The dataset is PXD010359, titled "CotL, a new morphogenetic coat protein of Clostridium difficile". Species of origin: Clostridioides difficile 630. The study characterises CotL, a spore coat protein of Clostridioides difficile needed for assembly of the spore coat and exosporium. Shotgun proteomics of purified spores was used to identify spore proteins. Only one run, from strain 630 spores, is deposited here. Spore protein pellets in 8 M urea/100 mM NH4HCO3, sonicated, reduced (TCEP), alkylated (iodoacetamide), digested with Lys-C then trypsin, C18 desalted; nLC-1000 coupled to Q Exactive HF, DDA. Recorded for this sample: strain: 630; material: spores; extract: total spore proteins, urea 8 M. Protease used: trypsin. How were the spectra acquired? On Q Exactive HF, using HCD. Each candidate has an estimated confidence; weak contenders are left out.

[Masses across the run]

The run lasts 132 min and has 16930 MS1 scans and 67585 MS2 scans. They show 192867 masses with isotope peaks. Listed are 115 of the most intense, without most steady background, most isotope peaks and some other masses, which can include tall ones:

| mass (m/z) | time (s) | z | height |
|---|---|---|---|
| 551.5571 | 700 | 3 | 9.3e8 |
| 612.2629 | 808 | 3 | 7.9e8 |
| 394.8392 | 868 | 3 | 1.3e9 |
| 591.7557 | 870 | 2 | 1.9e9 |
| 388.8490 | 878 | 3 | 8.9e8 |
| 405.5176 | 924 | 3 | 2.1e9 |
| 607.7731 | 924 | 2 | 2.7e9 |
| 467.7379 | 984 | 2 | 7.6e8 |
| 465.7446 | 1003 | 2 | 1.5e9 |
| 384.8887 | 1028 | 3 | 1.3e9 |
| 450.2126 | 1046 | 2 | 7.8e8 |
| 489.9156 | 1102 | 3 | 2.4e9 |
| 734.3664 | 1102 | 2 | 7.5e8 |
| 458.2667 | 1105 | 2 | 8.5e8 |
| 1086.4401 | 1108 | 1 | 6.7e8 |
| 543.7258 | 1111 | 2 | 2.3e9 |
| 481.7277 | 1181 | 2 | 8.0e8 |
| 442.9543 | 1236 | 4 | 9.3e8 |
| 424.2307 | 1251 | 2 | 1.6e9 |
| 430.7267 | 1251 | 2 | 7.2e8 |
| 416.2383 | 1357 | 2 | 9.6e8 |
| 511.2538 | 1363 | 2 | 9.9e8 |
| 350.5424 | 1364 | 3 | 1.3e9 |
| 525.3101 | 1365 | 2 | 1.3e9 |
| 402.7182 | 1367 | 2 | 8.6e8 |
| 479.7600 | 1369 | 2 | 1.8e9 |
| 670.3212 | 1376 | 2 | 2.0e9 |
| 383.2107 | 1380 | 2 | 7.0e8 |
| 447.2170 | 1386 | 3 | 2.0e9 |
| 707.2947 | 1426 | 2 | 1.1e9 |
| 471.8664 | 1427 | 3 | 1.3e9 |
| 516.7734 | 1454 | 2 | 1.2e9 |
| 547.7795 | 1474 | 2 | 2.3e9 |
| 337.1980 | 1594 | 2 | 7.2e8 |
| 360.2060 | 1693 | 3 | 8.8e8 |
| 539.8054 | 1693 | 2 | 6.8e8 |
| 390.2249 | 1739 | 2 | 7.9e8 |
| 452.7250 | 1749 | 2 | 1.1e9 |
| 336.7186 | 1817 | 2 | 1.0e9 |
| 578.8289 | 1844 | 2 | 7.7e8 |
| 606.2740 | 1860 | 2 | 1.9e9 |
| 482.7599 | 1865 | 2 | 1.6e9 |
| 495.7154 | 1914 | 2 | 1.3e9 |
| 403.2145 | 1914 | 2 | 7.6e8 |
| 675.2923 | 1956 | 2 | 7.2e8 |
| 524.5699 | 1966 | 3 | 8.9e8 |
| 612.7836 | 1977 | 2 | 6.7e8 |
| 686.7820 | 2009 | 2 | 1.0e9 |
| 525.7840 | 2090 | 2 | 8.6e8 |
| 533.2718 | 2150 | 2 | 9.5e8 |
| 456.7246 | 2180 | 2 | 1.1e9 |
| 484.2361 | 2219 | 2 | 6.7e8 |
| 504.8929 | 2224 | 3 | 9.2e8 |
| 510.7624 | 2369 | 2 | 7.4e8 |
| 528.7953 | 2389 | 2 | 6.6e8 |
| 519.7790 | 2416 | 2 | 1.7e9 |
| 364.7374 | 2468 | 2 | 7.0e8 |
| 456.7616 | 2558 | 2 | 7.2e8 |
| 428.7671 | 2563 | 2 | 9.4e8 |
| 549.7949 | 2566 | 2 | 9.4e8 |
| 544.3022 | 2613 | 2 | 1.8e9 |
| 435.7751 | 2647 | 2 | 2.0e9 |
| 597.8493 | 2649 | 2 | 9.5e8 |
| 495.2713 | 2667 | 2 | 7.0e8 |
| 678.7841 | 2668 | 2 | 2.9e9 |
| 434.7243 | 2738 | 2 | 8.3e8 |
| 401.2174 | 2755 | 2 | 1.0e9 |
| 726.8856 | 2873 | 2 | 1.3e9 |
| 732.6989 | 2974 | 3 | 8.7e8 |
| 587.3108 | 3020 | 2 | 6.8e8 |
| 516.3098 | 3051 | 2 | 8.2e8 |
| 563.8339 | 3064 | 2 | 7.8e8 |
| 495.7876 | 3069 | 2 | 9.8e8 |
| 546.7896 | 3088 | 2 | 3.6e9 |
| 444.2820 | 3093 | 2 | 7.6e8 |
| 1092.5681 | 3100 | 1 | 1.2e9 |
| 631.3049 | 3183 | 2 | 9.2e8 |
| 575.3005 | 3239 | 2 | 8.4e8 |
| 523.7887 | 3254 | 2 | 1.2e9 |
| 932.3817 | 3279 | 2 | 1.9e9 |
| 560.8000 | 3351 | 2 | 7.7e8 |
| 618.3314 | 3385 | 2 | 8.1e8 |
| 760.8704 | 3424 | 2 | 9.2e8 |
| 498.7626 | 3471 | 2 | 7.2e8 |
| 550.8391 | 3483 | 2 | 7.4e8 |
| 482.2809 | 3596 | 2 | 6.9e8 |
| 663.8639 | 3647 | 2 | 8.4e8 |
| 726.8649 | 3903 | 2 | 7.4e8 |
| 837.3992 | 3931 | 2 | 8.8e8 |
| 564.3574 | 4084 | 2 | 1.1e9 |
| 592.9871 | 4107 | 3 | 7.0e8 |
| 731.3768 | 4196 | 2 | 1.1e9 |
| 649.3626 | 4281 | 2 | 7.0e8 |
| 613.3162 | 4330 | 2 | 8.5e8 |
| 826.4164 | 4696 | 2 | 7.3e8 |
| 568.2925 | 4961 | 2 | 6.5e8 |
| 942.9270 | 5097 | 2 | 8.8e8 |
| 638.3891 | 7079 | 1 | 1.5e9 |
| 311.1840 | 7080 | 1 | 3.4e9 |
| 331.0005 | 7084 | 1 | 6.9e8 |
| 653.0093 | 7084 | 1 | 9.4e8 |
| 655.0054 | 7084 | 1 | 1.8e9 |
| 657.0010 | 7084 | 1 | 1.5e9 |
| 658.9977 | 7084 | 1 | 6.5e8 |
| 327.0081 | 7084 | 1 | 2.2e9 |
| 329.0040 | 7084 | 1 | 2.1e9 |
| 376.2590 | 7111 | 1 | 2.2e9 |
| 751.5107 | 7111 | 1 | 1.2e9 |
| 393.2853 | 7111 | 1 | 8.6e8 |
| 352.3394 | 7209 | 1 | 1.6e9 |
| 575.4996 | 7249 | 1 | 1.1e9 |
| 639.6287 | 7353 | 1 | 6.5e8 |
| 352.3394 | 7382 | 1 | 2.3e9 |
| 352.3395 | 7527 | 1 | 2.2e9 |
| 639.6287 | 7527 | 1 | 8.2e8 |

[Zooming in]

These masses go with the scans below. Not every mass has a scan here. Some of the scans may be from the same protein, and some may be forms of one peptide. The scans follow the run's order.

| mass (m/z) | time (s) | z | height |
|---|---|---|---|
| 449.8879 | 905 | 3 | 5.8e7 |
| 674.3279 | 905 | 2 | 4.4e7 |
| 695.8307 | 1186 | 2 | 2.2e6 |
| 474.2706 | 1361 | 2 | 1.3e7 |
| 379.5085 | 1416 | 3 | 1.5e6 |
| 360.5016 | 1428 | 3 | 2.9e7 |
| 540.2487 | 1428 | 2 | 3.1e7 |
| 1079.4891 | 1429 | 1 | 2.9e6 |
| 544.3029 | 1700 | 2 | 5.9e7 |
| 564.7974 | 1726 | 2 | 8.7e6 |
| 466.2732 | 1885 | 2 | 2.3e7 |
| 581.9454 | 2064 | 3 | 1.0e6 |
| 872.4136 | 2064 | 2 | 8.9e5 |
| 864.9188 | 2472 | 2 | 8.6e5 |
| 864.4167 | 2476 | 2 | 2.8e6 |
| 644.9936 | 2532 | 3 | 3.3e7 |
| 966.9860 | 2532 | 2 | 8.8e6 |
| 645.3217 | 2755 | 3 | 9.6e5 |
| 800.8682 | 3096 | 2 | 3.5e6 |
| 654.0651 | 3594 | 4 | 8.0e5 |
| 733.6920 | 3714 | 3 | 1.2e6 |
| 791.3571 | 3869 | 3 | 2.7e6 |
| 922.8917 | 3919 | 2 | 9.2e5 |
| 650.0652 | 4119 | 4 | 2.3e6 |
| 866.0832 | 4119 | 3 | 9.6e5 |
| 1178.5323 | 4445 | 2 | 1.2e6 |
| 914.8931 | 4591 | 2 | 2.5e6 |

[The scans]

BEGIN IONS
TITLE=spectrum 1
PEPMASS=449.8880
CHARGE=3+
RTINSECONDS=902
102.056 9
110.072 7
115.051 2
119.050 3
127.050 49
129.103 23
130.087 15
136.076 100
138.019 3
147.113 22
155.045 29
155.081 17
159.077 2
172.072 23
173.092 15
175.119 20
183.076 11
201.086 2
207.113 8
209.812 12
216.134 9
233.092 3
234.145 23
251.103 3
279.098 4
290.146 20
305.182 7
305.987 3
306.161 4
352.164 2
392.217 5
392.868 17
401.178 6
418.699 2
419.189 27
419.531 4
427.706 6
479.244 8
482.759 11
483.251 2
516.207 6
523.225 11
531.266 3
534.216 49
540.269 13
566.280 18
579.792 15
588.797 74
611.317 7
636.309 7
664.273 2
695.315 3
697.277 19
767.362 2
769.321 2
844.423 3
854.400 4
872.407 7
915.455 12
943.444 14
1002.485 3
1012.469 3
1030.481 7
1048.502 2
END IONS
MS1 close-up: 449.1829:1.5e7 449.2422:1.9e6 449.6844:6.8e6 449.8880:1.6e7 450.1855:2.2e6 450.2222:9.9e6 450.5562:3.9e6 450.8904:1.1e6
Candidates:
* GNPDRIESSSASK, confident, 99%
Peak assignments: E immonium = 102.056 | y1-H2O = 129.103 | y1-NH3 = 130.087 | y1 = 147.113 | b2-NH3 = 155.045 | b2 = 172.072 | y2-H2O = 216.134 | y2 = 234.145 | y3 = 305.182 | y4 = 392.217 | y11+++ = 392.868 | y5 = 479.244 | y9++ = 482.759 | b5-NH3 = 523.225 | y10-H2O++ = 531.266 | y10++ = 540.269 | y6 = 566.280 | y11-H2O++ = 579.792 | y11++ = 588.797 | internal PDRIE = 611.317 | b6-NH3 = 636.309 | y7 = 695.315

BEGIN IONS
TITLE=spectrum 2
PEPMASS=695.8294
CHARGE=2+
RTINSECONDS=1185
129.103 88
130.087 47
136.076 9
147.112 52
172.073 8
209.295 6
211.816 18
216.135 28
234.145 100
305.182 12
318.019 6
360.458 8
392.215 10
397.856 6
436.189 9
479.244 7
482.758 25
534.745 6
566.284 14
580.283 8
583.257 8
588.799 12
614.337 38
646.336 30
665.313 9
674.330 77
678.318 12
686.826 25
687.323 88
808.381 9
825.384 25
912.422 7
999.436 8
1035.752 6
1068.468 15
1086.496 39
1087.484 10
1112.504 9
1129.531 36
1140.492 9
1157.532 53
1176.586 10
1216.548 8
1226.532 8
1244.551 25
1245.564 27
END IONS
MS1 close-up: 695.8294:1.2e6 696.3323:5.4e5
Against scan 1, the neutral mass is about 43.00 Da heavier. Recurring here: that scan's y1, y2, y3, y4, y5, y6, y9++ and y11++.
Candidates:
* [Carbamyl]-GNPDRIESSSASK, probable, 90%
Peak assignments: y1-H2O = 129.103 | y1-NH3 = 130.087 | y1 = 147.112 | y2-H2O = 216.135 | y2 = 234.145 | y3 = 305.182 | y4 = 392.215 | y5 = 479.244 | y9++ = 482.758 | b10-H2O++ = 534.745 | y6 = 566.284 | y11-NH3++ = 580.283 | b5 = 583.257 | y11++ = 588.799 | precursor-H2O++ = 686.826 | precursor-NH3++ = 687.323 | b7 = 825.384 | b8 = 912.422 | b9 = 999.436 | b10-H2O = 1068.468 | b10 = 1086.496 | a11 = 1129.531 | b11-NH3 = 1140.492 | b11 = 1157.532 | y11 = 1176.586 | a12 = 1216.548 | b12-H2O = 1226.532 | b12 = 1244.551 | b12 13C = 1245.564

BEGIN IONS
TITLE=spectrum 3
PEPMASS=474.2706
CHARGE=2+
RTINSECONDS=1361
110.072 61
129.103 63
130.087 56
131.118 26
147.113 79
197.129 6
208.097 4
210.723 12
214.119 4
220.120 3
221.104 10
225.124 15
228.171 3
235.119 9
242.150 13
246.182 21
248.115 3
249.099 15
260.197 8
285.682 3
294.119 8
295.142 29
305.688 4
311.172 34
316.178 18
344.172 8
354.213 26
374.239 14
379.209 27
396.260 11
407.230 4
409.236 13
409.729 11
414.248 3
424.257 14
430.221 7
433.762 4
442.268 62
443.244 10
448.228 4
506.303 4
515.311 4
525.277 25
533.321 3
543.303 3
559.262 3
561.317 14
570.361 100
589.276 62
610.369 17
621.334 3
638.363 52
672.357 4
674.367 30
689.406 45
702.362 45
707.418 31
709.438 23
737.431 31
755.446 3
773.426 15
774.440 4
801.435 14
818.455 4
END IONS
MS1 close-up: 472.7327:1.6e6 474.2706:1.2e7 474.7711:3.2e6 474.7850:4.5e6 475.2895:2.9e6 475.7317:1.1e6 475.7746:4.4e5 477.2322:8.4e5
Candidates:
* RAVDM[Oxidation]LVK, confident, 98%
Peak assignments: y1-H2O = 129.103 | y1-NH3 = 130.087 | y1 = 147.113 | y2-H2O = 228.171 | y2 = 246.182 | b5++ = 295.142 | y5++ = 311.172 | y4 = 506.303 | b5-CH4SO = 525.277 | b5 = 589.276 | y5 = 621.334 | b6-CH4SO = 638.363 | a6 = 674.367 | b6 = 702.362 | b7-CH4SO = 737.431 | y7-H2O = 773.426 | b7 = 801.435

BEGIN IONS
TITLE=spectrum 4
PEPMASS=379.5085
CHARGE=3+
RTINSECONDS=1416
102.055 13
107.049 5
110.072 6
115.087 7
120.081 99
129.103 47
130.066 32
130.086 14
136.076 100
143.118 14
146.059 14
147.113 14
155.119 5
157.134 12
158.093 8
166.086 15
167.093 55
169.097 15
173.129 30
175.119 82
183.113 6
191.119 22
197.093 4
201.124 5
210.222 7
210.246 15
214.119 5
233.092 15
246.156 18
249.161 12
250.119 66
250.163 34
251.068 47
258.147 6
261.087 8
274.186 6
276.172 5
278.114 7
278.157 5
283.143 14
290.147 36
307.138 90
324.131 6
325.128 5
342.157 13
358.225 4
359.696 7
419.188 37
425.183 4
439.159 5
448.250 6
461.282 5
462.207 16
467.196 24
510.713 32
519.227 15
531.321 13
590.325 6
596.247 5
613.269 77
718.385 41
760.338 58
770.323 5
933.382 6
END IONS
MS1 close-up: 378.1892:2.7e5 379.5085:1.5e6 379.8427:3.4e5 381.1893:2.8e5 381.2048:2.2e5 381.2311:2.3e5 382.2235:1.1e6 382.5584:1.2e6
Candidates:
* VNYFH[Carbamidomethyl]EDR, likely, 75%
Peak assignments: E immonium = 102.055 | H immonium = 110.072 | F immonium = 120.081 | Y immonium = 136.076 | y1-NH3 = 158.093 | y1 = 175.119 | b2-NH3 = 197.093 | b2 = 214.119 | internal NY-CO = 250.119 | internal NY = 278.114 | y2 = 290.147 | y4++ = 307.138 | internal H[Carbamidomethyl]E = 324.131 | internal FH[Carbamidomethyl] = 342.157 | y3 = 419.188 | internal NYF = 425.183 | internal H[Carbamidomethyl]ED = 439.159 | y6++ = 462.207 | y7-NH3++ = 510.713 | y7++ = 519.227 | y4-NH3 = 596.247 | y4 = 613.269 | y5 = 760.338

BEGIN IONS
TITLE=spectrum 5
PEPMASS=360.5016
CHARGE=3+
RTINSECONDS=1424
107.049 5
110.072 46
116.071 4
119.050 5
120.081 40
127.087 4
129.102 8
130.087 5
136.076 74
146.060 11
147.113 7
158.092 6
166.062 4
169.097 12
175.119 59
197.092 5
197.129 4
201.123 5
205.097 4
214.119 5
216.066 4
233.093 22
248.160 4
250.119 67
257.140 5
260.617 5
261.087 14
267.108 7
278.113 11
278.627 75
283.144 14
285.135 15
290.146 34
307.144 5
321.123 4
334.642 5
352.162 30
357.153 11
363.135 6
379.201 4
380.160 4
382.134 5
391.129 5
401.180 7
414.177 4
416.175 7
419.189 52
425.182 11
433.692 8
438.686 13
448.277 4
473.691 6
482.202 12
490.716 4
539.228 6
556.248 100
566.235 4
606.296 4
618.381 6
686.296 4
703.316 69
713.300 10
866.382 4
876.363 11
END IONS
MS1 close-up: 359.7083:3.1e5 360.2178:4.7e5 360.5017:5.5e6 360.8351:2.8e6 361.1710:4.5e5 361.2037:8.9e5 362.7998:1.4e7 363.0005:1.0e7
Candidates:
* VNYFHEDR, confident, 99%
Peak assignments: H immonium = 110.072 | F immonium = 120.081 | Y immonium = 136.076 | y1-NH3 = 158.092 | y1 = 175.119 | b2-NH3 = 197.092 | b2 = 214.119 | internal NY-CO = 250.119 | internal FH-CO = 257.140 | internal HE = 267.108 | internal NY = 278.113 | y4++ = 278.627 | internal FH = 285.135 | y2 = 290.146 | y5++ = 352.162 | internal HED = 382.134 | y3-H2O = 401.180 | internal FHE = 414.177 | y3 = 419.189 | y6-NH3++ = 425.182 | y6++ = 433.692 | y7-NH3++ = 482.202 | y7++ = 490.716 | y4 = 556.248 | y5-NH3 = 686.296 | y5 = 703.316 | y6 = 866.382

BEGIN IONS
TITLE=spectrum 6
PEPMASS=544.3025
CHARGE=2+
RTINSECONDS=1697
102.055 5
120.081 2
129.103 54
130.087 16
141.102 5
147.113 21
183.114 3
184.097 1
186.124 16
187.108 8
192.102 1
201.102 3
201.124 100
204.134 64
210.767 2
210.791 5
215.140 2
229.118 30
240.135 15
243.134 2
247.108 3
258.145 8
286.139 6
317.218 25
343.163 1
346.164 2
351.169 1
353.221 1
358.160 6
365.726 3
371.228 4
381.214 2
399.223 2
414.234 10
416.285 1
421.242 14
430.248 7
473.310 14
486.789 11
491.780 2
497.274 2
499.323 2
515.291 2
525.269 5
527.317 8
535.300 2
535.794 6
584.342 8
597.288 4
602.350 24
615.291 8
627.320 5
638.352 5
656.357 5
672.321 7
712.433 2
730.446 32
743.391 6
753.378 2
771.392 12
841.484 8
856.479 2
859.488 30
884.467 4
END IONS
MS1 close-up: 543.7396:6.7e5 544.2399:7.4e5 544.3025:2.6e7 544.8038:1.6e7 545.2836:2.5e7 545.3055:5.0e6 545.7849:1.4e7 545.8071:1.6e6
Candidates:
* DLEKEGVIGK, confident, 99%
Peak assignments: E immonium = 102.055 | y1-H2O = 129.103 | y1-NH3 = 130.087 | y1 = 147.113 | y2-H2O = 186.124 | y2-NH3 = 187.108 | a2 = 201.124 | y2 = 204.134 | internal LE-CO = 215.140 | b2 = 229.118 | internal EK-H2O = 240.135 | internal LE = 243.134 | internal EK = 258.145 | internal EGV = 286.139 | y3 = 317.218 | internal LEK-H2O = 353.221 | b3 = 358.160 | y7++ = 365.726 | internal LEK = 371.228 | internal EGVI = 399.223 | internal KEGV = 414.234 | y4 = 416.285 | y8-H2O++ = 421.242 | y8++ = 430.248 | y5 = 473.310 | y9++ = 486.789 | precursor-H2O++ = 535.300 | precursor-NH3++ = 535.794 | y6-H2O = 584.342 | b5-H2O = 597.288 | y6 = 602.350 | b6 = 672.321 | y7-H2O = 712.433 | y7 = 730.446 | a7 = 743.391 | b7-H2O = 753.378 | b7 = 771.392 | y8-H2O = 841.484 | a8 = 856.479 | y8 = 859.488 | b8 = 884.467

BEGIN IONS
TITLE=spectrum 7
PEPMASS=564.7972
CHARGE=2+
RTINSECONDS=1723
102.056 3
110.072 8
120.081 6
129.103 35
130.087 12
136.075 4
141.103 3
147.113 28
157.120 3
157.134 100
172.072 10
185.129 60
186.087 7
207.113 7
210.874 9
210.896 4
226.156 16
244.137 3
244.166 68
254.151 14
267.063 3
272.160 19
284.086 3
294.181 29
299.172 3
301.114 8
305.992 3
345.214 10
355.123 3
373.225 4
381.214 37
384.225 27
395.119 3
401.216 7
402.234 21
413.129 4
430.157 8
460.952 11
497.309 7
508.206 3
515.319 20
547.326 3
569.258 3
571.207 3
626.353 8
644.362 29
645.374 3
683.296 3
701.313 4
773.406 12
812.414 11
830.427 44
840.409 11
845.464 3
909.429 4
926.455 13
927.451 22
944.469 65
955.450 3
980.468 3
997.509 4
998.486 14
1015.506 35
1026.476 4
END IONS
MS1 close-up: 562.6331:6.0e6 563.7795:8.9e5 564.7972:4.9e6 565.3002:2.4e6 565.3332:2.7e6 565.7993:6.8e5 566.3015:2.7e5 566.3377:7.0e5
Candidates:
* LANGEEIGTPK, confident, 99%
Peak assignments: E immonium = 102.056 | y1-H2O = 129.103 | y1-NH3 = 130.087 | y1 = 147.113 | a2 = 157.134 | internal NG = 172.072 | b2 = 185.129 | internal AN = 186.087 | y2-H2O = 226.156 | y2 = 244.166 | internal IGT-H2O = 254.151 | internal IGT = 272.160 | b3 = 299.172 | internal NGE = 301.114 | y3 = 345.214 | y4-H2O = 384.225 | y4 = 402.234 | internal NGEE = 430.157 | y5-H2O = 497.309 | y5 = 515.319 | y6-H2O = 626.353 | y6 = 644.362 | y7 = 773.406 | y8-H2O = 812.414 | y8 = 830.427 | y9-H2O = 926.455 | y9-NH3 = 927.451 | y9 = 944.469 | y10-NH3 = 998.486 | y10 = 1015.506

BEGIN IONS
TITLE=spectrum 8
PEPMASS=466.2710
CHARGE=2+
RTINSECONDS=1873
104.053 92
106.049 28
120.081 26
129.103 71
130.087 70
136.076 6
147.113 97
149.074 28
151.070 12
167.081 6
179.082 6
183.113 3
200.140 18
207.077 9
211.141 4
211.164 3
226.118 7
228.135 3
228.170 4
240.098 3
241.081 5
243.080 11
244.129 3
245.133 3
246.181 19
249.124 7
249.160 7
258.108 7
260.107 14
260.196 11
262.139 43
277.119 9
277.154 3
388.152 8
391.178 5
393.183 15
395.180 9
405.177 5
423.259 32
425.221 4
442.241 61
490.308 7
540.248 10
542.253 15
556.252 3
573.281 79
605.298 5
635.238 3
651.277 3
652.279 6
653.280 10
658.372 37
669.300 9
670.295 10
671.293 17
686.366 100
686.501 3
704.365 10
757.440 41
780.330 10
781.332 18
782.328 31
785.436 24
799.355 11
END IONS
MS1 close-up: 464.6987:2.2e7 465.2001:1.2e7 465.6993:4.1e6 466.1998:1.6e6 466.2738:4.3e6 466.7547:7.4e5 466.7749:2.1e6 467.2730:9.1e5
Compared with scan 3, the neutral mass is about 16.00 Da lighter. Shared peaks include that scan's y1 and y2. Moved by the same mass: that scan's b5 to 573.281, b6 to 686.366, b7 to 785.436, y4 to 490.308.
Candidates:
* RAVDMLVK, probable, 85%
Peak assignments: M immonium = 104.053 | y1-H2O = 129.103 | y1-NH3 = 130.087 | y1 = 147.113 | y2-H2O = 228.170 | internal ML = 245.133 | y2 = 246.181 | b4 = 442.241 | y4 = 490.308 | b5-NH3 = 556.252 | b5 = 573.281 | a6 = 658.372 | b6 = 686.366 | a7 = 757.440 | b7 = 785.436

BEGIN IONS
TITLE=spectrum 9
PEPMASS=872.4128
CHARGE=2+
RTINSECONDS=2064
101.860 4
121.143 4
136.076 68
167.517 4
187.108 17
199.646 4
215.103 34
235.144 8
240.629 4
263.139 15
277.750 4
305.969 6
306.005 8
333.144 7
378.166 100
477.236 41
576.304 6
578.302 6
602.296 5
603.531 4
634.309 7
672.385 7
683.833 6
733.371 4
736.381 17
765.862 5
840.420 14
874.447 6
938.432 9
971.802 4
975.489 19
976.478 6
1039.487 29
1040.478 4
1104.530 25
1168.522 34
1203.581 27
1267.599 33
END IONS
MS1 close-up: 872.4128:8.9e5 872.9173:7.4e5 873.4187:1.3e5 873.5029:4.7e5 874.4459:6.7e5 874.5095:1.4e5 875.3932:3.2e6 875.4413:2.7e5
Candidates:
* DVYVVETSDSAAGM[Oxidation]RK, confident, 99%
Peak assignments: Y immonium = 136.076 | a2 = 187.108 | b2 = 215.103 | internal VY-CO = 235.144 | internal VY = 263.139 | b3 = 378.166 | b4 = 477.236 | b5 = 576.304 | y5 = 578.302 | y12++ = 634.309 | y7-CH4SO = 672.385 | y13++ = 683.833 | y7 = 736.381 | precursor-CH4SO++ = 840.420 | y9 = 938.432 | y10-CH4SO = 975.489 | y10 = 1039.487 | y11-CH4SO = 1104.530 | y11 = 1168.522 | y12 = 1267.599

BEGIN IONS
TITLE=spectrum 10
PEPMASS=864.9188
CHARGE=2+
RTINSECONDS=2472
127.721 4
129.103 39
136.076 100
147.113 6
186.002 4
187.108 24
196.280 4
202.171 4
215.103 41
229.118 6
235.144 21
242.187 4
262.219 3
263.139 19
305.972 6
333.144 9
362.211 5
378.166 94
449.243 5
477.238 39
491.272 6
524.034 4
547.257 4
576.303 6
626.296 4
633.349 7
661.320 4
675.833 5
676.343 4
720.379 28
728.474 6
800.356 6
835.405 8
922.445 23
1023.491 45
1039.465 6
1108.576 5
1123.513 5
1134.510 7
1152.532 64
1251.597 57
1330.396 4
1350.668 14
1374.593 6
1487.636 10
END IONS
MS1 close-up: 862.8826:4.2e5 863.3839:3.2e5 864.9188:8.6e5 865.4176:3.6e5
Candidates:
* DVYVVETSDSAAGMRK at M+1, confident, 99%
Peak assignments: y1-H2O = 129.103 | Y immonium = 136.076 | y1 = 147.113 | a2 = 187.108 | b2 = 215.103 | internal VE = 229.118 | internal VY-CO = 235.144 | internal VY = 263.139 | b3 = 378.166 | a4 = 449.243 | b4 = 477.238 | y4 = 491.272 | b5 = 576.303 | y12++ = 626.296 | y6 = 633.349 | y13++ = 675.833 | y7 = 720.379 | y8 = 835.405 | y9 = 922.445 | y10 = 1023.491 | y11-H2O = 1134.510 | y11 = 1152.532 | y12 = 1251.597 | y13 = 1350.668

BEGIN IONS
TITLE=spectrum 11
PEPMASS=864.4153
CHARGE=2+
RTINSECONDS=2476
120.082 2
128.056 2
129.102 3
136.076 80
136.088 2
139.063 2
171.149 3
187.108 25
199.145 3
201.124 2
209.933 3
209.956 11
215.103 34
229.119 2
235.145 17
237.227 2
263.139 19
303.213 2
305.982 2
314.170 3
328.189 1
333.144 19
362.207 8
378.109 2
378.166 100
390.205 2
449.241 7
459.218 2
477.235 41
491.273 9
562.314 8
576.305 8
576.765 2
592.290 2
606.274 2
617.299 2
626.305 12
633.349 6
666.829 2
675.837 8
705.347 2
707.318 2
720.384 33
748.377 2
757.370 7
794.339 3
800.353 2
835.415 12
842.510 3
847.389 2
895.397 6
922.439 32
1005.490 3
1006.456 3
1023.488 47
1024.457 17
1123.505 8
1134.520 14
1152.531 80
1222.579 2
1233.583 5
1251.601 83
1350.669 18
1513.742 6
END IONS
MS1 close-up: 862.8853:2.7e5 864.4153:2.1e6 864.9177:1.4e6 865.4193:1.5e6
Compared with scan 9, this peptide measures about 15.99 Da lighter. Shared peaks include scan 9's b2, b3, b4 and b5. Moved by the same mass: that scan's y5 to 562.314, y7 to 720.384, y9 to 922.439, y10 to 1023.488, y11 to 1152.531.
Candidates:
* DVYVVETSDSAAGMRK, confident, 99%
Peak assignments: y1-H2O = 129.102 | Y immonium = 136.076 | internal VV-CO = 171.149 | a2 = 187.108 | internal VV = 199.145 | internal VE-CO = 201.124 | b2 = 215.103 | internal VE = 229.119 | internal VY-CO = 235.145 | internal VY = 263.139 | y2 = 303.213 | internal VVE = 328.189 | internal VYV = 362.207 | b3 = 378.166 | a4 = 449.241 | b4-H2O = 459.218 | b4 = 477.235 | y4 = 491.273 | y5 = 562.314 | b5 = 576.305 | y11++ = 576.765 | y12-H2O++ = 617.299 | y12++ = 626.305 | y6 = 633.349 | y13-H2O++ = 666.829 | y13++ = 675.837 | b6 = 705.347 | y7 = 720.384 | y14++ = 757.370 | y8 = 835.415 | y9 = 922.439 | y10-H2O = 1005.490 | y10-NH3 = 1006.456 | y10 = 1023.488 | y11-H2O = 1134.520 | y11 = 1152.531 | y12-H2O = 1233.583 | y12 = 1251.601 | y13 = 1350.669 | y14 = 1513.742

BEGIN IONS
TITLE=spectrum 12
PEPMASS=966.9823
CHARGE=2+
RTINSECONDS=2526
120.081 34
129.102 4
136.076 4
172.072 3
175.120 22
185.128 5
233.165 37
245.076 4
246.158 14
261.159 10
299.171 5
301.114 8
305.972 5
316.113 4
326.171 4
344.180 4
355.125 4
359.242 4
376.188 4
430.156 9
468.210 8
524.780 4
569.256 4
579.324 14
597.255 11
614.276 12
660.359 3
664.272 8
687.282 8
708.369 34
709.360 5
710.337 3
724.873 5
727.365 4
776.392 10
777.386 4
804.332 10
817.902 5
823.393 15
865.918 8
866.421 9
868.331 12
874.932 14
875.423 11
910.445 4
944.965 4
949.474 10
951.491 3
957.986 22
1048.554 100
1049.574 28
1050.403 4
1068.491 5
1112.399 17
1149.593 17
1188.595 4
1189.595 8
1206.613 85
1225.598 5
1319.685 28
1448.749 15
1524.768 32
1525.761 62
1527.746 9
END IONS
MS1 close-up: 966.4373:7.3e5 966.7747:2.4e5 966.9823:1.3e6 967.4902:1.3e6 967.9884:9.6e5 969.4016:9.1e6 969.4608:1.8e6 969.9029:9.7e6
Compared with scan 7, the neutral mass is about 804.37 Da heavier. Recurring here: scan 7's b2 and b3. Shifted by that mass: that scan's y1 to 951.491 (y8 here), y2 to 1048.554 (y9 here), y3 to 1149.593 (y10 here), y4 to 1206.613 (y11 here), y5 to 1319.685 (y12 here).
Candidates:
* LANGEEIGTPKDEGYIAR, confident, 99%
Peak assignments: Y immonium = 136.076 | internal NG = 172.072 | y1 = 175.120 | b2 = 185.128 | internal DE = 245.076 | y2 = 246.158 | b3 = 299.171 | internal NGE = 301.114 | internal GEE = 316.113 | y3 = 359.242 | internal NGEE = 430.156 | b5-NH3 = 468.210 | y9++ = 524.780 | y5 = 579.324 | b6-NH3 = 597.255 | b6 = 614.276 | y12++ = 660.359 | y6 = 708.369 | b7-H2O = 709.360 | b7-NH3 = 710.337 | y13++ = 724.873 | b7 = 727.365 | y15++ = 817.902 | y7 = 823.393 | y16-H2O++ = 865.918 | y16-NH3++ = 866.421 | y16++ = 874.932 | y17++ = 910.445 | y8 = 951.491 | precursor-H2O++ = 957.986 | y9 = 1048.554 | y10 = 1149.593 | y11-H2O = 1188.595 | y11-NH3 = 1189.595 | y11 = 1206.613 | b12 = 1225.598 | y12 = 1319.685 | y13 = 1448.749

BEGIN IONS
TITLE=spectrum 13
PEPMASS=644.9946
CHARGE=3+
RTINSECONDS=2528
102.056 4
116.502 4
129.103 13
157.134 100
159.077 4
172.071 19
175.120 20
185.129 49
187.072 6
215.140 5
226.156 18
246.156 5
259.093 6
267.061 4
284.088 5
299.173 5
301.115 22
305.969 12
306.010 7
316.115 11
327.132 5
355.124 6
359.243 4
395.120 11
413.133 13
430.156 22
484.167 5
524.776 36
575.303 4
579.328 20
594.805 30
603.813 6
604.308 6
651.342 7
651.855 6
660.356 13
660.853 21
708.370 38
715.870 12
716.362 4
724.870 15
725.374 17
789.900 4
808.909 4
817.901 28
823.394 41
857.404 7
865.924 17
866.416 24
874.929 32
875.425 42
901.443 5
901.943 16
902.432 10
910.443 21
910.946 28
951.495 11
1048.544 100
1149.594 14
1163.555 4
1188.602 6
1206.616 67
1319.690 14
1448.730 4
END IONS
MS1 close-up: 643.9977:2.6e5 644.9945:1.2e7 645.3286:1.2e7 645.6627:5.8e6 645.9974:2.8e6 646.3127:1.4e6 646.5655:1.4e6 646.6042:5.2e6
The same neutral mass as scan 12, in a different charge state and at about the same time. The peaks in common include scan 12's y11, y12, y12++, y13, y13++, y15++, y16++ and y17++.
Candidates:
* LANGEEIGTPKDEGYIAR, confident, 99%
Peak assignments: E immonium = 102.056 | a2 = 157.134 | internal GT = 159.077 | internal NG = 172.071 | y1 = 175.120 | b2 = 185.129 | internal GE = 187.072 | internal PK = 226.156 | y2 = 246.156 | internal EE = 259.093 | b3 = 299.173 | internal NGE = 301.115 | internal GEE = 316.115 | y3 = 359.243 | internal NGEE = 430.156 | y9++ = 524.776 | y10++ = 575.303 | y5 = 579.328 | y11-H2O++ = 594.805 | y11++ = 603.813 | b12-H2O++ = 604.308 | y12-H2O++ = 651.342 | y12++ = 660.356 | y12++ 13C = 660.853 | y6 = 708.370 | y13-H2O++ = 715.870 | y13-NH3++ = 716.362 | y13++ = 724.870 | y13++ 13C = 725.374 | y15-H2O++ = 808.909 | y15++ = 817.901 | y7 = 823.394 | y16-H2O++ = 865.924 | y16-NH3++ = 866.416 | y16++ = 874.929 | y16++ 13C = 875.425 | y17-H2O++ = 901.443 | y17-NH3++ = 901.943 | y17++ = 910.443 | y17++ 13C = 910.946 | y8 = 951.495 | y9 = 1048.544 | y10 = 1149.594 | y11-H2O = 1188.602 | y11 = 1206.616 | y12 = 1319.690 | y13 = 1448.730

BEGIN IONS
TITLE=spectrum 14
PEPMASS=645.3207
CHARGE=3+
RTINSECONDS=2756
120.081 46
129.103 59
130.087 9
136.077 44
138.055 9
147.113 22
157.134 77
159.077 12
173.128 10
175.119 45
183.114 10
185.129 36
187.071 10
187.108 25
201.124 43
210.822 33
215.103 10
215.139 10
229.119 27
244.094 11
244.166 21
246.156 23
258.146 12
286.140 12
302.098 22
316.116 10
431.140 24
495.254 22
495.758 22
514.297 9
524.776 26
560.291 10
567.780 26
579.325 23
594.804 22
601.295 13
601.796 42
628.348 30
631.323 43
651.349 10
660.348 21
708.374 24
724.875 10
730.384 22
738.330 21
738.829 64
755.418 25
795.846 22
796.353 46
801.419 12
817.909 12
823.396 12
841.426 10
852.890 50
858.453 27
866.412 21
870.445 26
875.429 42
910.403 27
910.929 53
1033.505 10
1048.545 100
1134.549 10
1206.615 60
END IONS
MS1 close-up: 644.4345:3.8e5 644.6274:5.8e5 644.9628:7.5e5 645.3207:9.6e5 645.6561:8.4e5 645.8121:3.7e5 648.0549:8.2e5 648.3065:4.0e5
Relative to scan 13, this peptide measures about 0.98 Da heavier. The peaks in common include scan 13's y6, y7, y9, y9++, y11, y12++, y13++ and y15++. Shifted by that mass, divided by the ion's charge: that scan's y16++ to 875.429, y17++ to 910.929.
Candidates:
* LAN[Deamidated]GEEIGTPKDEGYIAR, confident, 99%
Peak assignments: Y immonium = 136.077 | a2 = 157.134 | y1 = 175.119 | b2 = 185.129 | internal AN[Deamidated]G = 244.094 | y2 = 246.156 | internal N[Deamidated]GE = 302.098 | internal GEE = 316.116 | internal N[Deamidated]GEE = 431.140 | y9++ = 524.776 | y5 = 579.325 | y11-H2O++ = 594.804 | y12-H2O++ = 651.349 | y12++ = 660.348 | y6 = 708.374 | y13++ = 724.875 | y15++ = 817.909 | y7 = 823.396 | y16-H2O++ = 866.412 | y16++ = 875.429 | y17++ = 910.929 | y9 = 1048.545 | y11 = 1206.615

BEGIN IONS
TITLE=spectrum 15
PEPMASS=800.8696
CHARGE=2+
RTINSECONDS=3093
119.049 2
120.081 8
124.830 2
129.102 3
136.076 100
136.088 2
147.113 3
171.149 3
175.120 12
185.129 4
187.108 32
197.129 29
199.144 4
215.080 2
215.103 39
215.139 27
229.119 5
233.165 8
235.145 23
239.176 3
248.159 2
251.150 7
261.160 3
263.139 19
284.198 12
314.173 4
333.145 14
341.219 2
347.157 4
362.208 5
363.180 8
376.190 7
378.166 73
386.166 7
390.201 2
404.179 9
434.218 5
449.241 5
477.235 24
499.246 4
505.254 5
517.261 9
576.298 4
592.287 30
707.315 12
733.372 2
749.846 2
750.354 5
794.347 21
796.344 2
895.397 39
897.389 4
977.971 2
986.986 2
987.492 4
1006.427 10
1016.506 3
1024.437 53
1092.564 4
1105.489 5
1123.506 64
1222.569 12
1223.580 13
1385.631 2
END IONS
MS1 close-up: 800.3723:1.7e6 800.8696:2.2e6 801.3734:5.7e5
Candidates:
* DVYVVETSDSAAGMR at M+1, confident, 99%
Peak assignments: Y immonium = 136.076 | internal VV-CO = 171.149 | y1 = 175.120 | a2 = 187.108 | internal VV = 199.144 | b2 = 215.103 | internal VE = 229.119 | internal VY-CO = 235.145 | internal VY = 263.139 | internal VYV = 362.208 | y3 = 363.180 | b3 = 378.166 | y4 = 434.218 | a4 = 449.241 | b4 = 477.235 | y5 = 505.254 | b5 = 576.298 | y6 = 592.287 | y7 = 707.315 | y8 = 794.347 | y9 = 895.397 | y10-H2O = 1006.427 | y10 = 1024.437 | y11-H2O = 1105.489 | y11 = 1123.506 | y12 = 1222.569 | y12 13C = 1223.580 | y13 = 1385.631

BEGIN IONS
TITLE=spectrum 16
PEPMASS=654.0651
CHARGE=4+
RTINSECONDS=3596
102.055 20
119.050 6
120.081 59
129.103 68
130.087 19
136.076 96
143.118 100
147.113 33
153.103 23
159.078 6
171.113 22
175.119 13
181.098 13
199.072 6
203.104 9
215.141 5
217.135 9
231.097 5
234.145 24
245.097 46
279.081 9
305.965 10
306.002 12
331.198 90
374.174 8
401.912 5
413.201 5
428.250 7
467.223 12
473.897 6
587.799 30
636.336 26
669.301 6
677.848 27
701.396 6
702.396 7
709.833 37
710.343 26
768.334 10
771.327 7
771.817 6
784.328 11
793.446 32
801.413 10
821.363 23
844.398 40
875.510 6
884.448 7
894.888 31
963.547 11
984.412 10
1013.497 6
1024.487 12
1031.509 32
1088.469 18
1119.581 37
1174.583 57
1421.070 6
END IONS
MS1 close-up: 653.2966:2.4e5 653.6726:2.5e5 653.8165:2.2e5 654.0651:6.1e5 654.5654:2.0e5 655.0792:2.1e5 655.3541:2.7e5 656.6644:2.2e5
Candidates:
* IKGEPFETEYPM[Oxidation]PNFDRVDPSK at M+1, probable, 90%
Peak assignments: E immonium = 102.055 | F immonium = 120.081 | y1-H2O = 129.103 | y1-NH3 = 130.087 | Y immonium = 136.076 | y1 = 147.113 | internal ET-CO = 203.104 | internal ET = 231.097 | y2 = 234.145 | internal PM[Oxidation] = 245.097 | y3 = 331.198 | internal EPF = 374.174 | b4 = 428.250 | y10++ = 587.799 | y6 = 701.396 | y6 13C = 702.396 | y12++ = 709.833 | b7 = 801.413 | b8-H2O = 884.448 | b9-H2O = 1013.497 | b9 = 1031.509 | y10 = 1174.583

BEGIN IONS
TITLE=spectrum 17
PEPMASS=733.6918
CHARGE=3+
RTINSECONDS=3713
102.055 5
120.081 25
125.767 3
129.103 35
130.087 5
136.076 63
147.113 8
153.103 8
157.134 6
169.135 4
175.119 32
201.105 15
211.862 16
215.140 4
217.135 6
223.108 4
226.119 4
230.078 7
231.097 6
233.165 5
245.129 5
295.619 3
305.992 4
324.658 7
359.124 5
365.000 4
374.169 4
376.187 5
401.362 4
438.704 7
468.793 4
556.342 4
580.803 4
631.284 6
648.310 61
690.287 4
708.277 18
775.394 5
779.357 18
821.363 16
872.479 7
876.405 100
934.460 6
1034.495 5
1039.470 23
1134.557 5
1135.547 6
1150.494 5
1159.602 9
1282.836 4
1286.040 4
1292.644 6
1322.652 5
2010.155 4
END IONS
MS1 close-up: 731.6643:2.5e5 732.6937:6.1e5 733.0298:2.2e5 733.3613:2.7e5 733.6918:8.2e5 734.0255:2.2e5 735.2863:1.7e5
Candidates:
* KIKGEPFETEYPMPNFDR at M+1, probable, 90%
Peak assignments: E immonium = 102.055 | F immonium = 120.081 | Y immonium = 136.076 | y1 = 175.119 | internal PF-CO = 217.135 | internal ET = 231.097 | internal PF = 245.129 | y5++ = 324.658 | internal EPF = 374.169 | y7++ = 438.704 | b5 = 556.342 | y5-NH3 = 631.284 | y5 = 648.310 | y6 = 779.357 | y7 = 876.405 | y8 = 1039.470 | y9-H2O = 1150.494 | b10 = 1159.602 | b11 = 1322.652

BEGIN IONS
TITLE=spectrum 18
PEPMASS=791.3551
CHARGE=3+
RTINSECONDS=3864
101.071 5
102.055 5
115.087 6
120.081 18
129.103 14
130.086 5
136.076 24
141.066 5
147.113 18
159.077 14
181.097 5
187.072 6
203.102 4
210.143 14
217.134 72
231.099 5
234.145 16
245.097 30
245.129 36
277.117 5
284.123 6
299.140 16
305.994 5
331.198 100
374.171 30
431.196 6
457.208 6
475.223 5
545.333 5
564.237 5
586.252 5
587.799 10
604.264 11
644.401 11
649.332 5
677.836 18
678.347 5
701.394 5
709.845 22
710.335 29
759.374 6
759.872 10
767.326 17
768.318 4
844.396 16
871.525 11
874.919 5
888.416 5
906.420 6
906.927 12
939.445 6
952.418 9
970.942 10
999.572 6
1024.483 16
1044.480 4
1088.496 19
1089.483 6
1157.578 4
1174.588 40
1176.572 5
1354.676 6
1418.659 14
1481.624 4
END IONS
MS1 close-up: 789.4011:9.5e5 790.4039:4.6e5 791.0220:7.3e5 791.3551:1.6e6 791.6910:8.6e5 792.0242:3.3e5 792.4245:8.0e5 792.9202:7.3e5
Candidates:
* GEPFETEYPM[Oxidation]PNFDRVDPSK at M+1, confident, 99%
Peak assignments: E immonium = 102.055 | F immonium = 120.081 | y1-H2O = 129.103 | y1-NH3 = 130.086 | Y immonium = 136.076 | y1 = 147.113 | a2 = 159.077 | b2 = 187.072 | y2 = 234.145 | b3 = 284.123 | y3 = 331.198 | internal EPF = 374.171 | b4 = 431.196 | internal PFET = 475.223 | y10++ = 587.799 | internal PFETE = 604.264 | y6 = 701.394 | y12++ = 709.845 | internal PFETEY = 767.326 | y15++ = 906.420 | y15++ 13C = 906.927 | y16++ = 970.942 | y17++ = 1044.480 | y10-NH3 = 1157.578 | y10 = 1174.588 | y12-CH4SO = 1354.676 | y12 = 1418.659

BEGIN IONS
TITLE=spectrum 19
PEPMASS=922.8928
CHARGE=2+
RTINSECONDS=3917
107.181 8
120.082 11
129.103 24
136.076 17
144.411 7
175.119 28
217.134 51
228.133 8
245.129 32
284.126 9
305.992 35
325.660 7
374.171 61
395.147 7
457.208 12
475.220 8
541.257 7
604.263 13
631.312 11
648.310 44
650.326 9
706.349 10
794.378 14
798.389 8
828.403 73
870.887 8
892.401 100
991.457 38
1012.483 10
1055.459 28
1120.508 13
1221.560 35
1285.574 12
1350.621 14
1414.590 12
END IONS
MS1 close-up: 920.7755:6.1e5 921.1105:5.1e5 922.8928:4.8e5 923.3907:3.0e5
Candidates:
* GEPFETEYPM[Oxidation]PNFDR, confident, 99%
Peak assignments: F immonium = 120.082 | Y immonium = 136.076 | y1 = 175.119 | b3 = 284.126 | internal EPF = 374.171 | internal PFET = 475.220 | internal PFETE = 604.263 | y5 = 648.310 | y7-CH4SO = 828.403 | y7 = 892.401 | y8 = 1055.459 | y9-CH4SO = 1120.508 | y10-CH4SO = 1221.560 | y10 = 1285.574 | y11 = 1414.590

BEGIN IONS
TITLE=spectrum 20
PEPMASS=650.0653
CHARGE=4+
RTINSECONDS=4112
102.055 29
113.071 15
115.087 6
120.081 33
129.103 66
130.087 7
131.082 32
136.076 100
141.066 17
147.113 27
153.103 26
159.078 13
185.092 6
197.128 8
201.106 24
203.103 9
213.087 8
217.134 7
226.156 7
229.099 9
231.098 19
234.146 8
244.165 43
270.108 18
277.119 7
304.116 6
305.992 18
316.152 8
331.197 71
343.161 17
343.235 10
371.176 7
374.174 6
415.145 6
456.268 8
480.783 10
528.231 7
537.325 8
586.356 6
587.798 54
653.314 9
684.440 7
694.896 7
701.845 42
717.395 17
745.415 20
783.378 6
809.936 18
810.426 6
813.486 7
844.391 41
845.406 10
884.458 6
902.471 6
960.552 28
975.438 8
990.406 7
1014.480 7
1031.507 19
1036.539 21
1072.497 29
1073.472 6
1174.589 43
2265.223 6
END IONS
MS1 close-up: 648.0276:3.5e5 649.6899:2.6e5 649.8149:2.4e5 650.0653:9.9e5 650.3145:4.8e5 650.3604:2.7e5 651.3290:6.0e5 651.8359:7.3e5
Candidates:
* IKGEPFETEYPMPNFDRVDPSK at M+1, probable, 90%
Peak assignments: E immonium = 102.055 | F immonium = 120.081 | y1-H2O = 129.103 | y1-NH3 = 130.087 | Y immonium = 136.076 | y1 = 147.113 | y2 = 234.146 | y3 = 331.197 | internal EPF = 374.174 | y10++ = 587.798 | y11++ = 653.314 | y12++ = 701.845 | y13++ = 783.378 | b8-H2O = 884.458 | b8 = 902.471 | b9-NH3 = 1014.480 | b9 = 1031.507 | y10 = 1174.589

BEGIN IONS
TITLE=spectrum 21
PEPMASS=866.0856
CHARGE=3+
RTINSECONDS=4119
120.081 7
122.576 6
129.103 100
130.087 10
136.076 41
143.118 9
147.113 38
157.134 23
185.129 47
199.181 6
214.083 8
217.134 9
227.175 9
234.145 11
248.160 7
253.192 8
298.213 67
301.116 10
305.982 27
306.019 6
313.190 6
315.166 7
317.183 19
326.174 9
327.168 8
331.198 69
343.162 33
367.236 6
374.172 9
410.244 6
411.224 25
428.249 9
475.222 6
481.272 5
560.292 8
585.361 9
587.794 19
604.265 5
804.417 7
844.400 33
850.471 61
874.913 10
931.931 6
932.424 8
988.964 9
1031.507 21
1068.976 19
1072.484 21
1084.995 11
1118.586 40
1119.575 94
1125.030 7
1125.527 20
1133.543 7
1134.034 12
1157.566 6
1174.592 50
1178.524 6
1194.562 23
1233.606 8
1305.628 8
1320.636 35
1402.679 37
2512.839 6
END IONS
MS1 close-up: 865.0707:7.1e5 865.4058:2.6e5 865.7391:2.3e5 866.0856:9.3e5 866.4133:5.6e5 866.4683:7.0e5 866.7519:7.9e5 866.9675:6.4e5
Candidates:
* IKGEPFETEYPMPNFDRVDPSK, probable, 90%
Peak assignments: F immonium = 120.081 | y1-H2O = 129.103 | y1-NH3 = 130.087 | Y immonium = 136.076 | y1 = 147.113 | y2 = 234.145 | y3-H2O = 313.190 | internal KGE = 315.166 | y3 = 331.198 | internal EPF = 374.172 | b4-H2O = 410.244 | b4-NH3 = 411.224 | b4 = 428.249 | internal PFET = 475.222 | y10++ = 587.794 | internal PFETE = 604.265 | b9 = 1031.507 | y18++ = 1084.995 | b19-NH3++ = 1125.030 | b19++ = 1133.543 | y10-NH3 = 1157.566 | y10 = 1174.592 | b10 = 1194.562 | y11 = 1305.628 | y12 = 1402.679

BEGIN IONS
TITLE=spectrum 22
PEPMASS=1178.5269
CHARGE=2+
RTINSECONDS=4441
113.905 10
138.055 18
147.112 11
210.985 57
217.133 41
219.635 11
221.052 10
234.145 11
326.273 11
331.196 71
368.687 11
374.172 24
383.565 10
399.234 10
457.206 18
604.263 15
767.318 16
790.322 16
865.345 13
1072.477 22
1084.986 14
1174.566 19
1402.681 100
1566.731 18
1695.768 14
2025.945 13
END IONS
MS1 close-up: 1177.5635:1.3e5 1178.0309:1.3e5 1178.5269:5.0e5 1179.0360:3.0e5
Candidates:
* GEPFETEYPMPNFDRVDPSK at M+1, probable, 90%
Peak assignments: y1 = 147.112 | y2 = 234.145 | y3 = 331.196 | internal EPF = 374.172 | internal PFETE = 604.263 | internal PFETEY = 767.318 | b7 = 790.322 | y18++ = 1084.986 | y10 = 1174.566 | y12 = 1402.681

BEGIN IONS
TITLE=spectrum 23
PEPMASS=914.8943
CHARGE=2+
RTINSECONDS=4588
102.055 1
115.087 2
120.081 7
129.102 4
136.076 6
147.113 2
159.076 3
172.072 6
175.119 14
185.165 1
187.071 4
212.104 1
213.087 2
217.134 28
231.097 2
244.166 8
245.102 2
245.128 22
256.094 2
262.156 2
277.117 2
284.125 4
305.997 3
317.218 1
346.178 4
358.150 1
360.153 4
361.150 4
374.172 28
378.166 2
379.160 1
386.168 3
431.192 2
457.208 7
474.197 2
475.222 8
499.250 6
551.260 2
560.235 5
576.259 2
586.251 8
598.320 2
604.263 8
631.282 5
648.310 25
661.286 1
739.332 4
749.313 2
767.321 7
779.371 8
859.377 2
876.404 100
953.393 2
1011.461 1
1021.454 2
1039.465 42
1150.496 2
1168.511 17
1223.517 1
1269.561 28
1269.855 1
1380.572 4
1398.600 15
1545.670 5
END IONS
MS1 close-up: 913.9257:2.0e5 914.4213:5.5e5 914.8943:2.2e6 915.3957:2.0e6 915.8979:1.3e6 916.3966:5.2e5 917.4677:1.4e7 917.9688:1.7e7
Against scan 19, this peptide measures about 16.00 Da lighter. The peaks in common include scan 19's b3, y1 and y5. Shifted by that mass: scan 19's y7 to 876.404, y8 to 1039.465, y10 to 1269.561, y11 to 1398.600.
Candidates:
* GEPFETEYPMPNFDR, confident, 99%
Peak assignments: E immonium = 102.055 | F immonium = 120.081 | Y immonium = 136.076 | a2 = 159.076 | y1 = 175.119 | b2 = 187.071 | internal PN = 212.104 | internal ET-H2O = 213.087 | internal PF-CO = 217.134 | internal ET = 231.097 | internal PF = 245.128 | internal FE = 277.117 | b3 = 284.125 | internal FET-H2O = 360.153 | internal EPF = 374.172 | internal FET = 378.166 | b4 = 431.192 | internal PNFD = 474.197 | internal PFET = 475.222 | y4 = 551.260 | b5 = 560.235 | internal PFETE = 604.263 | y5-NH3 = 631.282 | y5 = 648.310 | b6 = 661.286 | internal PFETEY = 767.321 | y7-NH3 = 859.377 | y7 = 876.404 | b8 = 953.393 | y8-H2O = 1021.454 | y8 = 1039.465 | y9-H2O = 1150.496 | y9 = 1168.511 | y10 = 1269.561 | y11 = 1398.600 | y12 = 1545.670

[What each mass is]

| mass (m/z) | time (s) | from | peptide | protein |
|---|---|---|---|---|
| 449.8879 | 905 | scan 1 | GNPDRIESSSASK | grdB |
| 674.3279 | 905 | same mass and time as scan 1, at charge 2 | GNPDRIESSSASK | grdB |
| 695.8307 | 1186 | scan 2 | [Carbamyl]-GNPDRIESSSASK | grdB |
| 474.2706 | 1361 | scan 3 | RAVDM[Oxidation]LVK | grdB |
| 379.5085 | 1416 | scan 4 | VNYFH[Carbamidomethyl]EDR (uncertain) | grdB, if the peptide is right |
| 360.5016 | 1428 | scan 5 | VNYFHEDR | grdB |
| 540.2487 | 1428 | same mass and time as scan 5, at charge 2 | VNYFHEDR | grdB |
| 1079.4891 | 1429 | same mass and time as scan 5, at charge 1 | VNYFHEDR | grdB |
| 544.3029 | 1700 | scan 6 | DLEKEGVIGK | grdB |
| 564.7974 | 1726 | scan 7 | LANGEEIGTPK | grdB |
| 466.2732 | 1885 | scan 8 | RAVDMLVK | grdB |
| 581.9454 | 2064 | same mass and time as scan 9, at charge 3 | DVYVVETSDSAAGM[Oxidation]RK | grdB |
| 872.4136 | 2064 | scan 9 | DVYVVETSDSAAGM[Oxidation]RK | grdB |
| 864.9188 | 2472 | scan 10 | DVYVVETSDSAAGMRK at M+1 | grdB |
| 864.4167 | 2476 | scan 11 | DVYVVETSDSAAGMRK | grdB |
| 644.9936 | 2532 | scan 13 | LANGEEIGTPKDEGYIAR | grdB |
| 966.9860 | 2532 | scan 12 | LANGEEIGTPKDEGYIAR | grdB |
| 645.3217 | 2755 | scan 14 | LAN[Deamidated]GEEIGTPKDEGYIAR | grdB |
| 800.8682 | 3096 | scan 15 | DVYVVETSDSAAGMR at M+1 | grdB |
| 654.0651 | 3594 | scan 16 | IKGEPFETEYPM[Oxidation]PNFDRVDPSK at M+1 | grdB |
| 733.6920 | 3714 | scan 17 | KIKGEPFETEYPMPNFDR at M+1 | grdB |
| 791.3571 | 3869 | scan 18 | GEPFETEYPM[Oxidation]PNFDRVDPSK at M+1 | grdB |
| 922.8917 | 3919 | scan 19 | GEPFETEYPM[Oxidation]PNFDR | grdB |
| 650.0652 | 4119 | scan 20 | IKGEPFETEYPMPNFDRVDPSK at M+1 | grdB |
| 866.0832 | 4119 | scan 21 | IKGEPFETEYPMPNFDRVDPSK | grdB |
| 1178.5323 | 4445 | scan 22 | GEPFETEYPMPNFDRVDPSK at M+1 | grdB |
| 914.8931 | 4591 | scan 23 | GEPFETEYPMPNFDR | grdB |

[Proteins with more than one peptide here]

- Scans 1, 2, 3, 5, 6, 7, 8, 9, 10, 11, 12, 13, 14, 15, 16, 17, 18, 19, 20, 21, 22 and 23: 12 peptides of Glycine reductase complex component B gamma subunit (Selenocysteine) (grdB, Q185M3). These scans cover residues 131-146, 158-175, 179-186, 190-220, 242-254 and 298-307 of its 436 residues. Scan 4 may belong here too.